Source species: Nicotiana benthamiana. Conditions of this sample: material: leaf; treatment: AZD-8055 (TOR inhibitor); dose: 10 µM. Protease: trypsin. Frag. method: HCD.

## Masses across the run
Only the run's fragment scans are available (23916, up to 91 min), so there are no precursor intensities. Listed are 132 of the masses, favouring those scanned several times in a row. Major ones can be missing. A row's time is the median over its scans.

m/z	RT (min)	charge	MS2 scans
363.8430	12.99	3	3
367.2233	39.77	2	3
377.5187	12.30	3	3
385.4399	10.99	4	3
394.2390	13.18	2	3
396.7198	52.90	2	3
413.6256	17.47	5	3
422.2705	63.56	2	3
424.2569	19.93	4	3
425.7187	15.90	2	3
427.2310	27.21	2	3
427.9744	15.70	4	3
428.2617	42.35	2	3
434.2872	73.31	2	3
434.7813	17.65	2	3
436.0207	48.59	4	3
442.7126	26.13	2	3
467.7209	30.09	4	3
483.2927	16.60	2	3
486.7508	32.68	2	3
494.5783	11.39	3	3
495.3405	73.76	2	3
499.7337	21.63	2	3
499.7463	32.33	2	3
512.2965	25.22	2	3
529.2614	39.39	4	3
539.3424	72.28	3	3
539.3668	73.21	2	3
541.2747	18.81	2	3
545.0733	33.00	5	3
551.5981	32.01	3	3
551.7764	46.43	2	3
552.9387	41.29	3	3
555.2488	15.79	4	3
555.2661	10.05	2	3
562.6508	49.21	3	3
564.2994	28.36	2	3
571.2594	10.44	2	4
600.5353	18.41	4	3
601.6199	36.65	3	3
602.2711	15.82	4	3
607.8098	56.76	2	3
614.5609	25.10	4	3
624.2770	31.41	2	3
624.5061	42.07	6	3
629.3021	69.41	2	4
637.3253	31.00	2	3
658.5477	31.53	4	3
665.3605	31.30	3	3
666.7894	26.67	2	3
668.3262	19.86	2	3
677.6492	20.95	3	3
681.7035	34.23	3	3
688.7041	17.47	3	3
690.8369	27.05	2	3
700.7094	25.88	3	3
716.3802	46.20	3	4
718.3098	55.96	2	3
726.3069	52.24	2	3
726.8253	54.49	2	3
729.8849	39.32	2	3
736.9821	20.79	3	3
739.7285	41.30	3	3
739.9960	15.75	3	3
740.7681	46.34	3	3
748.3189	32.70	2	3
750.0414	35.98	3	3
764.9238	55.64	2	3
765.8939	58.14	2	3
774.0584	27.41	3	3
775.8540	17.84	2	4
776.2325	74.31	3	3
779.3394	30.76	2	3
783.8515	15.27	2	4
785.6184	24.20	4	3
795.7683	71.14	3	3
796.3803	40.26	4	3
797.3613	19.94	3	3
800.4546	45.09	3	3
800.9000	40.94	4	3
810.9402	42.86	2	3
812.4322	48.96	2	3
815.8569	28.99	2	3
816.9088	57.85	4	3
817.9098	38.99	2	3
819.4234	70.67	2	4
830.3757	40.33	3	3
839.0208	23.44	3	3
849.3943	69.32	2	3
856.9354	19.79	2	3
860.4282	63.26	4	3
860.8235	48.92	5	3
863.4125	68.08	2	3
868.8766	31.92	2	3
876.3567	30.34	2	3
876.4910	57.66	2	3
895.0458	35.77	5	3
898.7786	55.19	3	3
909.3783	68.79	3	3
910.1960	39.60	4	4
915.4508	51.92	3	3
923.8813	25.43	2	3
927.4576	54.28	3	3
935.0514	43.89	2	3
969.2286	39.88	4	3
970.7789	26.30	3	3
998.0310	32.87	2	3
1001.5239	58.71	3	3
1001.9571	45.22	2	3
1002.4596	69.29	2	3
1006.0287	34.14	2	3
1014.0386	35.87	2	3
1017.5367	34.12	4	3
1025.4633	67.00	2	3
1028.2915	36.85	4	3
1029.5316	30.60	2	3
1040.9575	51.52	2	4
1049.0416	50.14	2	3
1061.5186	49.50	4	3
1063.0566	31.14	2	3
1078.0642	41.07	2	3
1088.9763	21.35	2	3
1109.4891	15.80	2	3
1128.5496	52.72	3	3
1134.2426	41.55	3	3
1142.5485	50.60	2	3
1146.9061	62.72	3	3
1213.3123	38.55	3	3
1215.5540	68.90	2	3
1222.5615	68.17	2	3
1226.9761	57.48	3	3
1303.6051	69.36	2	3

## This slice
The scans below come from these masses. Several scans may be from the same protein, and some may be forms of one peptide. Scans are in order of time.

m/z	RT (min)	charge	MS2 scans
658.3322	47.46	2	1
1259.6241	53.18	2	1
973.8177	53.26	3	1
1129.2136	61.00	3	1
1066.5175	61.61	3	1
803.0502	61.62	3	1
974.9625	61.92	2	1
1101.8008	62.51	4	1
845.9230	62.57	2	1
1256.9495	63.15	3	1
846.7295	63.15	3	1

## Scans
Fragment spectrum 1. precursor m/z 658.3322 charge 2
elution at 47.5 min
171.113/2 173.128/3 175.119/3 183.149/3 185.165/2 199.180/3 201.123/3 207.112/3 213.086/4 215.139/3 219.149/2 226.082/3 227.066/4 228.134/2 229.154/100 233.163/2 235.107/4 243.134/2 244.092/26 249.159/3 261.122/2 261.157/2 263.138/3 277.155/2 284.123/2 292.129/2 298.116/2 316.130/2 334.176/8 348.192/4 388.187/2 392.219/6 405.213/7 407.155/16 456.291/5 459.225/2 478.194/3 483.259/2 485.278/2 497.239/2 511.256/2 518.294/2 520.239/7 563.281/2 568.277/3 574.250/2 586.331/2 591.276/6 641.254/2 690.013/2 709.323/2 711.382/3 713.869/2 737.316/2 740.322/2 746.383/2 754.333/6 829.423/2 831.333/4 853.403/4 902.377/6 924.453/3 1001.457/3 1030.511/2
Peak labels: y(2) = 229.154, y(3) = 392.219, b(2) = 244.092, b(3) = 407.155, b(4) = 520.239, b(5) = 591.276, b(6) = 754.333, b(7) = 853.403, b(2)-H2O = 226.082, b(2)-NH3 = 227.066, b(5)-NH3 = 574.250, b(6)-NH3 = 737.316, a(5) = 563.281, int VA = 171.113, int AY-CO = 207.112, int AY = 235.107, int YI-CO = 249.159, int YP = 261.122, int YV = 263.138, int YI = 277.155, int QY = 292.129, int AYV = 334.176, int YIA = 348.192, int QYI = 405.213, int YVAY = 497.239, int YIAY = 511.256
Best match: DQYIAYVAYPL
Confidence: firm
Not ruled out: nothing close
From: Ribulose bisphosphate carboxylase large chain (rbcL, Q3C1J4, Nicotiana sylvestris)

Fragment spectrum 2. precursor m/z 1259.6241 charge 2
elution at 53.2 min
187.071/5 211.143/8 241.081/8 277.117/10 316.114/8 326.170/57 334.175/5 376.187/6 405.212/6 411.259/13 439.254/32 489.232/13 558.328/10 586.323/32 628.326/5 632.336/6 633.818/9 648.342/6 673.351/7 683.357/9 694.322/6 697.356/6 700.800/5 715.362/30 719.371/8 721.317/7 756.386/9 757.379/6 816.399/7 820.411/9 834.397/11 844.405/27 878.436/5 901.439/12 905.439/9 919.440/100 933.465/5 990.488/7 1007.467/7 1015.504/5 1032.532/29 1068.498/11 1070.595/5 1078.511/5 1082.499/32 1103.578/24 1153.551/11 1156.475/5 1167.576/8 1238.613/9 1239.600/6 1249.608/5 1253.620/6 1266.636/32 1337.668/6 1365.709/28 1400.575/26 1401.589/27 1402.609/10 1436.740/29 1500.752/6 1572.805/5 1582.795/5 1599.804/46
Peak labels: y(9) = 1082.499, y(10) = 1153.551, b(6) = 628.326, b(7) = 756.386, b(8) = 919.440, b(9) = 1032.532, b(10) = 1103.578, b(11) = 1266.636, b(11)^2+ = 633.818, b(12) = 1365.709, b(12)^2+ = 683.357, b(13) = 1436.740, b(14) = 1599.804, y(2)-H2O = 187.071, y(3)-H2O = 316.114, b(8)-H2O = 901.439, b(9)-NH3 = 1015.504, b(11)-NH3 = 1249.608, b(14)-NH3 = 1582.795, int PL = 211.143, int FE = 277.117, int PLD = 326.170, int AYV = 334.175, int DLF = 376.187, int QYI = 405.212, int PLDL = 439.254, int YPLD = 489.232, int PLDLF = 586.323, int PLDLFE = 715.362
Best match: VVGEKDQYIAYVAYPLDLFEEG
Confidence: good
Not ruled out: nothing close
From: Ribulose bisphosphate carboxylase large chain (rbcL, Q3C1J4, Nicotiana sylvestris)

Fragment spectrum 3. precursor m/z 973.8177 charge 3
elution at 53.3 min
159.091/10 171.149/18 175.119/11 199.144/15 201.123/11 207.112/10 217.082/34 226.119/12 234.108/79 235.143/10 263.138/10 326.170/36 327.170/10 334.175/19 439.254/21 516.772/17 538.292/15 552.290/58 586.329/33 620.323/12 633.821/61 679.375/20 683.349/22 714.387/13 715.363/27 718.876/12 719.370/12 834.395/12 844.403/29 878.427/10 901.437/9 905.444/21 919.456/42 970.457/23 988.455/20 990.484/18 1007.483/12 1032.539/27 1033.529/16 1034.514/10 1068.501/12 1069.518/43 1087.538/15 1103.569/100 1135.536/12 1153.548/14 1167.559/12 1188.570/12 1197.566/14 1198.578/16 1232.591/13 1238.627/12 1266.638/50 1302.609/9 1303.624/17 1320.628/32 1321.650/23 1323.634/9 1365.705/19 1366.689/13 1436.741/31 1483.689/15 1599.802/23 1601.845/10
Relative to scan 2, the neutral mass is about 401.20 Da heavier. The peaks in common include scan 2's b(9), b(10), b(11), b(11)^2+, b(12), b(12)^2+, b(13) and b(14). Shifted by that mass: that scan's y(9) to 1483.689 (y(13) here).
Peak labels: y(2) = 234.108, y(12) = 1320.628, y(13) = 1483.689, b(2) = 199.144, b(8) = 919.456, b(9) = 1032.539, b(9)^2+ = 516.772, b(10) = 1103.569, b(10)^2+ = 552.290, b(11) = 1266.638, b(11)^2+ = 633.821, b(12) = 1365.705, b(12)^2+ = 683.349, b(13) = 1436.741, b(13)^2+ = 718.876, b(14) = 1599.802, y(2)-NH3 = 217.082, y(12)-H2O = 1302.609, y(23)-H2O^2+ = 1323.634, b(8)-H2O = 901.437, a(2) = 171.149, int VT = 201.123, int YV-CO = 235.143, int YV = 263.138, int PLD = 326.170, int AYV = 334.175, int PLDL = 439.254, int PLDLFE = 715.363
Best match: VVGEKDQYIAYVAYPLDLFEEGSVTN
Confidence: good
Not ruled out: nothing close
From: Ribulose bisphosphate carboxylase large chain (rbcL, Q3C1J4, Nicotiana sylvestris)

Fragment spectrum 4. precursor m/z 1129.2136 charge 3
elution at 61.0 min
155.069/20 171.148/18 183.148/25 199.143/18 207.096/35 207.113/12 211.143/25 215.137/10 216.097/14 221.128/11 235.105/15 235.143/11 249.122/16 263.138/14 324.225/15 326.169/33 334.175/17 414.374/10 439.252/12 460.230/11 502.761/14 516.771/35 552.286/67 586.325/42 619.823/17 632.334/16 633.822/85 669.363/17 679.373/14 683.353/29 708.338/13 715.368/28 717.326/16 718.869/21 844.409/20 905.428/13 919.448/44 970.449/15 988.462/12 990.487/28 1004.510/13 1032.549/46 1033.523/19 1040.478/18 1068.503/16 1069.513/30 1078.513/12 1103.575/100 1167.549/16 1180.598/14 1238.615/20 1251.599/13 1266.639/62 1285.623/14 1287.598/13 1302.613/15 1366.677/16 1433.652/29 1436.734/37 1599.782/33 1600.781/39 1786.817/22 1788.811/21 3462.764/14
Relative to scan 3, the neutral mass is about 466.19 Da heavier. Shared peaks include that scan's b(10), b(10)^2+, b(11), b(11)^2+, b(12)^2+, b(13), b(13)^2+ and b(14). Shifted by that mass: scan 3's y(12) to 1786.817 (y(16) here).
Peak labels: y(2) = 207.096, y(16) = 1786.817, b(2) = 199.143, b(8) = 919.448, b(8)^2+ = 460.230, b(9) = 1032.549, b(9)^2+ = 516.771, b(10) = 1103.575, b(10)^2+ = 552.286, b(11) = 1266.639, b(11)^2+ = 633.822, b(12)^2+ = 683.353, b(13) = 1436.734, b(13)^2+ = 718.869, b(14) = 1599.782, b(23)-NH3^2+ = 1285.623, a(2) = 171.148, int PL-CO = 183.148, int AY-CO = 207.113, int PL = 211.143, int TN = 216.097, int FT-CO = 221.128, int AY = 235.105, int YV-CO = 235.143, int FT = 249.122, int YV = 263.138, int PLD = 326.169, int AYV = 334.175, int PLDL = 439.252, int PLDLF = 586.325, int PLDLFE = 715.368, b(14) iso1 = 1600.781
Best match: VVGEKDQYIAYVAYPLDLFEEGSVTNMFTS
Confidence: good
Not ruled out: nothing close
From: Ribulose bisphosphate carboxylase large chain (rbcL, Q3C1J4, Nicotiana sylvestris)

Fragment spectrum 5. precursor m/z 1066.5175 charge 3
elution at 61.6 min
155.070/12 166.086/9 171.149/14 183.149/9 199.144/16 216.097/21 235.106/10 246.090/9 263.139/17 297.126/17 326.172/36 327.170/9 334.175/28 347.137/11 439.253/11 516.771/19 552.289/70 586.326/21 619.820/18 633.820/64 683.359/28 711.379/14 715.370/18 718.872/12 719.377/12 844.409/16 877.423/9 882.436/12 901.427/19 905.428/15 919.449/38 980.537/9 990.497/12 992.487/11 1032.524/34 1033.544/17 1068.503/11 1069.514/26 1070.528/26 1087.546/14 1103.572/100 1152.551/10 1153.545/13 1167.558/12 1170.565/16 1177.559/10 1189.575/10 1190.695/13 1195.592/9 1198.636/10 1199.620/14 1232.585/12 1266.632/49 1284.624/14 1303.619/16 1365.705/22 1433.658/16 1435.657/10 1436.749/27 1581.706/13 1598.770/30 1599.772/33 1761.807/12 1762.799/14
Relative to scan 4, the neutral mass is about 188.09 Da lighter. Shared peaks include scan 4's b(9)^2+, b(10), b(10)^2+, b(11), b(11)^2+, b(12)^2+, b(13) and b(13)^2+.
Peak labels: y(1) = 166.086, y(2) = 297.126, y(15) = 1761.807, b(2) = 199.144, b(8) = 919.449, b(9) = 1032.524, b(9)^2+ = 516.771, b(10) = 1103.572, b(10)^2+ = 552.289, b(11) = 1266.632, b(11)^2+ = 633.820, b(12) = 1365.705, b(12)^2+ = 683.359, b(13) = 1436.749, b(13)^2+ = 718.872, y(14)-NH3 = 1581.706, a(2) = 171.149, int TN = 216.097, int AY = 235.106, int NM = 246.090, int YV = 263.139, int PLD = 326.172, int AYV = 334.175, int TNM = 347.137, int PLDL = 439.253, int PLDLF = 586.326, int PLDLFE = 715.370, b(13)^2+ iso1 = 719.377, y(15) iso1 = 1762.799
Best match: VVGEKDQYIAYVAYPLDLFEEGSVTNMF
Confidence: good
Not ruled out: nothing close
From: Ribulose bisphosphate carboxylase large chain (rbcL, Q3C1J4, Nicotiana sylvestris)

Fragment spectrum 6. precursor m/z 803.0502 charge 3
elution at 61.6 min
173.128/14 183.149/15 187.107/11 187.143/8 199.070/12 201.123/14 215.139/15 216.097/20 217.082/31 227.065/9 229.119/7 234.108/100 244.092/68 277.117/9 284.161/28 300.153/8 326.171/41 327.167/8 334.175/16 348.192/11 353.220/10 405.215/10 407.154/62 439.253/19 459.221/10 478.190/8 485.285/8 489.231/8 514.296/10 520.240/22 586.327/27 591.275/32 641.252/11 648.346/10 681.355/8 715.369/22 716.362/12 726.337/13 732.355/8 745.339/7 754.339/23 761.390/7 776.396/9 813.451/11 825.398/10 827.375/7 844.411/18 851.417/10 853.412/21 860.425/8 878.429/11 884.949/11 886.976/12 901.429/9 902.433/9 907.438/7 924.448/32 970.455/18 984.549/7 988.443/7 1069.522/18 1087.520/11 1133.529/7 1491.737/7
Compared with scan 3, the neutral mass is about 512.30 Da lighter. Recurring here: that scan's y(2). Shifted by that mass: that scan's b(8) to 407.154 (b(3) here), b(9) to 520.240 (b(4) here), b(10) to 591.275 (b(5) here), b(11) to 754.339 (b(6) here), b(12) to 853.412 (b(7) here).
Peak labels: y(2) = 234.108, b(2) = 244.092, b(3) = 407.154, b(4) = 520.240, b(5) = 591.275, b(6) = 754.339, b(7) = 853.412, b(8) = 924.448, b(9) = 1087.520, y(2)-NH3 = 217.082, y(5)-H2O = 459.221, b(2)-NH3 = 227.065, a(2) = 216.097, int VT-CO = 173.128, int SV = 187.107, int VT = 201.123, int LD = 229.119, int FE = 277.117, int PLD = 326.171, int AYV = 334.175, int YIA = 348.192, int QYI = 405.215, int PLDL = 439.253, int YPLD = 489.231, int PLDLF = 586.327, int PLDLFE = 715.369
Best match: DQYIAYVAYPLDLFEEGSVTN
Confidence: good
Not ruled out: nothing close
From: Ribulose bisphosphate carboxylase large chain (rbcL, Q3C1J4, Nicotiana sylvestris)

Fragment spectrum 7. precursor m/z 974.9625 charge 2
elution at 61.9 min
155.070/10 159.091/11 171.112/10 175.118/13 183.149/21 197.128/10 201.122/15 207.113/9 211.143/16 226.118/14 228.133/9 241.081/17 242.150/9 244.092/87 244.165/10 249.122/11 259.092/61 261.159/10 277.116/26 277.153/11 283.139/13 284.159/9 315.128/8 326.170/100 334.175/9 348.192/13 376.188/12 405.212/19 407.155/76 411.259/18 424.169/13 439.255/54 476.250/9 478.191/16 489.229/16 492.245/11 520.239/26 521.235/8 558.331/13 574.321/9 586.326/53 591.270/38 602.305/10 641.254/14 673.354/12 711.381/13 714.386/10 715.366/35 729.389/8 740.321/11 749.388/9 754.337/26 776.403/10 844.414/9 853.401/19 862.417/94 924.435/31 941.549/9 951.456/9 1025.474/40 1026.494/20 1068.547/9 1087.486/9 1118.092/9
Against scan 6, this peptide measures about 458.22 Da lighter. The peaks in common include that scan's b(2), b(3), b(4), b(5), b(6), b(7) and b(8).
Peak labels: y(3) = 424.169, y(7) = 862.417, y(8) = 1025.474, b(2) = 244.092, b(3) = 407.155, b(4) = 520.239, b(5) = 591.270, b(6) = 754.337, b(7) = 853.401, b(8) = 924.435, y(2)-H2O = 259.092, y(7)-H2O = 844.414, a(4) = 492.245, int PLD = 326.170, int AYV = 334.175, int YIA = 348.192, int DLF = 376.188, int QYI = 405.212, int PLDL = 439.255, int QYIA = 476.250, int YPLD = 489.229, int PLDLFE = 715.366
Best match: DQYIAYVAYPLDLFEE
Confidence: firm
Not ruled out: nothing close
From: Ribulose bisphosphate carboxylase large chain (rbcL, Q3C1J4, Nicotiana sylvestris)

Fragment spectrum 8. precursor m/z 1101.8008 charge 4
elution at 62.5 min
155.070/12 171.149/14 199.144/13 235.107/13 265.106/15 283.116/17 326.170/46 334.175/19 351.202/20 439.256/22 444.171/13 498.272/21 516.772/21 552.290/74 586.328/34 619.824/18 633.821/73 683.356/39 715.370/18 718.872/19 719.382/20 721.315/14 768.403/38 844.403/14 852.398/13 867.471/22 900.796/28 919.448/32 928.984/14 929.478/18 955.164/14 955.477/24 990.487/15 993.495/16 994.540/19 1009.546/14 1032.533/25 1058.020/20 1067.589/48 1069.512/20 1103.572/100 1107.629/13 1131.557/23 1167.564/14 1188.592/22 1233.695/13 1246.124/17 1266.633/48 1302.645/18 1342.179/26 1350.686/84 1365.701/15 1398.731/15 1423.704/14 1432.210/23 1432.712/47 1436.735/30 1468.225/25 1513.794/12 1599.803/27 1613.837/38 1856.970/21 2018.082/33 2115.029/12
Peak labels: none made
Best match: unidentified

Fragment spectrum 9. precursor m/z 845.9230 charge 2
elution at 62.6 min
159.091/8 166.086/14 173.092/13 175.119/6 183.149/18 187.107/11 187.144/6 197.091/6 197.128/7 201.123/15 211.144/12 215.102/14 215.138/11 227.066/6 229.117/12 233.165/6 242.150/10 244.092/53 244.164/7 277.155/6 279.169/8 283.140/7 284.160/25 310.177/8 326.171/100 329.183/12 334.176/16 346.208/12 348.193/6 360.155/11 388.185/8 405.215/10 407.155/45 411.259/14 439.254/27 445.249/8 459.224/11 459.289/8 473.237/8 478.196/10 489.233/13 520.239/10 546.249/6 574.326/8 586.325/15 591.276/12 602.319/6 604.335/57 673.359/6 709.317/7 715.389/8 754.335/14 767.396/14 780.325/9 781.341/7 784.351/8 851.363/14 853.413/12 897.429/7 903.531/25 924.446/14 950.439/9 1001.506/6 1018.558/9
Compared with scan 7, this peptide measures about 258.08 Da lighter. Recurring here: that scan's b(2), b(3), b(4), b(5), b(6), b(7) and b(8). Shifted by that mass: that scan's y(3) to 166.086 (y(1) here), y(7) to 604.335 (y(5) here), y(8) to 767.396 (y(6) here).
Peak labels: y(1) = 166.086, y(2) = 279.169, y(5) = 604.335, y(6) = 767.396, b(2) = 244.092, b(3) = 407.155, b(4) = 520.239, b(5) = 591.276, b(6) = 754.335, b(7) = 853.413, b(8) = 924.446, y(5)-H2O = 586.325, b(2)-NH3 = 227.066, int PLD = 326.171, int AYV = 334.176, int YIA = 348.193, int QYI = 405.215, int PLDL = 439.254, int YPLD = 489.233
Best match: DQYIAYVAYPLDLF
Confidence: firm
Not ruled out: nothing close
From: Ribulose bisphosphate carboxylase large chain (rbcL, Q3C1J4, Nicotiana sylvestris)

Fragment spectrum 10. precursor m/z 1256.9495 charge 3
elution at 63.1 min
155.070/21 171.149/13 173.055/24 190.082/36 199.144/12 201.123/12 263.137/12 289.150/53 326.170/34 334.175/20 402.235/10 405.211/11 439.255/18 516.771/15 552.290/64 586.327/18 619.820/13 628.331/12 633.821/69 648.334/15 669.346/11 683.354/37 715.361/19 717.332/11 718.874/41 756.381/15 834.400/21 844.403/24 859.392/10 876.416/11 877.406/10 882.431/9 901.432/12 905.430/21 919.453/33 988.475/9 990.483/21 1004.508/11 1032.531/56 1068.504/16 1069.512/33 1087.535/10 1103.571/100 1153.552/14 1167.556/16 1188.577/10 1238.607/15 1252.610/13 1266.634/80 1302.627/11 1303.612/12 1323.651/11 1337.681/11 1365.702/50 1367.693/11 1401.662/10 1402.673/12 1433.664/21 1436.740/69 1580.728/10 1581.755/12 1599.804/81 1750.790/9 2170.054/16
Compared with scan 4, the neutral mass is about 383.21 Da heavier. The peaks in common include that scan's b(10), b(10)^2+, b(11), b(11)^2+, b(12)^2+, b(13), b(13)^2+ and b(14).
Peak labels: y(2) = 190.082, y(3) = 289.150, y(4) = 402.235, b(2) = 199.144, b(6) = 628.331, b(7) = 756.381, b(8) = 919.453, b(9) = 1032.531, b(9)^2+ = 516.771, b(10) = 1103.571, b(10)^2+ = 552.290, b(11) = 1266.634, b(11)^2+ = 633.821, b(12) = 1365.702, b(12)^2+ = 683.354, b(13) = 1436.740, b(13)^2+ = 718.874, b(14) = 1599.804, y(2)-NH3 = 173.055, b(8)-H2O = 901.432, b(28)-NH3^2+ = 1581.755, a(2) = 171.149, int VT = 201.123, int YV = 263.137, int PLD = 326.170, int AYV = 334.175, int QYI = 405.211, int PLDL = 439.255, int PLDLF = 586.327, int PLDLFE = 715.361
Best match: VVGEKDQYIAYVAYPLDLFEEGSVTNMFTSIVGN
Confidence: good
Not ruled out: nothing close
From: Ribulose bisphosphate carboxylase large chain (rbcL, Q3C1J4, Nicotiana sylvestris)

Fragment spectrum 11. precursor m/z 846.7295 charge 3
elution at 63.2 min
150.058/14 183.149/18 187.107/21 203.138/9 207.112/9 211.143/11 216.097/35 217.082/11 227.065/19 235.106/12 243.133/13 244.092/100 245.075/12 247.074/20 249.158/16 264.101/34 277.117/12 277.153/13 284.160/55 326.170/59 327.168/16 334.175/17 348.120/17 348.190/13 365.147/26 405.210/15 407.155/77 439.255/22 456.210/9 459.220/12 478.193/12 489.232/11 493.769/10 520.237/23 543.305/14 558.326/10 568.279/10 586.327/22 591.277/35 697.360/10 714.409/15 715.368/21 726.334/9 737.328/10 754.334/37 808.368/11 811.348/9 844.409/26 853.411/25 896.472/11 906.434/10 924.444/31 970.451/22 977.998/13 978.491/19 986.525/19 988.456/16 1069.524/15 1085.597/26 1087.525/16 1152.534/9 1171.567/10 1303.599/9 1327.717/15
Against scan 6, this peptide measures about 131.04 Da heavier. Shared peaks include that scan's b(2), b(3), b(4), b(5), b(6), b(7) and b(8). Shifted by that mass: that scan's y(2) to 365.147 (y(3) here).
Peak labels: y(1) = 150.058, y(2) = 264.101, y(3) = 365.147, b(2) = 244.092, b(3) = 407.155, b(4) = 520.237, b(5) = 591.277, b(6) = 754.334, b(7) = 853.411, b(8) = 924.444, y(2)-NH3 = 247.074, y(3)-NH3 = 348.120, b(2)-NH3 = 227.065, b(8)-H2O = 906.434, a(2) = 216.097, int PL-CO = 183.149, int SV = 187.107, int AY-CO = 207.112, int PL = 211.143, int AY = 235.106, int YI-CO = 249.158, int FE = 277.117, int YI = 277.153, int PLD = 326.170, int AYV = 334.175, int YIA = 348.190, int QYI = 405.210, int PLDL = 439.255, int YPLD = 489.232, int PLDLF = 586.327, int PLDLFE = 715.368
Best match: DQYIAYVAYPLDLFEEGSVTNM
Confidence: firm
Not ruled out: nothing close
From: Ribulose bisphosphate carboxylase large chain (rbcL, Q3C1J4, Nicotiana sylvestris)

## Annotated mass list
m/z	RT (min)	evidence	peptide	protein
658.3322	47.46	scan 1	DQYIAYVAYPL	rbcL
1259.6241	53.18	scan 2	VVGEKDQYIAYVAYPLDLFEEG	rbcL
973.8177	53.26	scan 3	VVGEKDQYIAYVAYPLDLFEEGSVTN	rbcL
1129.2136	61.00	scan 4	VVGEKDQYIAYVAYPLDLFEEGSVTNMFTS	rbcL
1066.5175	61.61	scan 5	VVGEKDQYIAYVAYPLDLFEEGSVTNMF	rbcL
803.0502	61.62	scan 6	DQYIAYVAYPLDLFEEGSVTN	rbcL
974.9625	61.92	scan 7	DQYIAYVAYPLDLFEE	rbcL
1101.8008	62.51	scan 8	not assigned	-
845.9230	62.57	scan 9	DQYIAYVAYPLDLF	rbcL
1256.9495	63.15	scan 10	VVGEKDQYIAYVAYPLDLFEEGSVTNMFTSIVGN	rbcL
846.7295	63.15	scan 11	DQYIAYVAYPLDLFEEGSVTNM	rbcL

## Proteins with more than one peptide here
- Scans 1, 2, 3, 4, 5, 6, 7, 9, 10 and 11: 10 peptides of Ribulose bisphosphate carboxylase large chain (rbcL, Q3C1J4, Nicotiana sylvestris). These scans cover residues 90-123 of its 477 residues.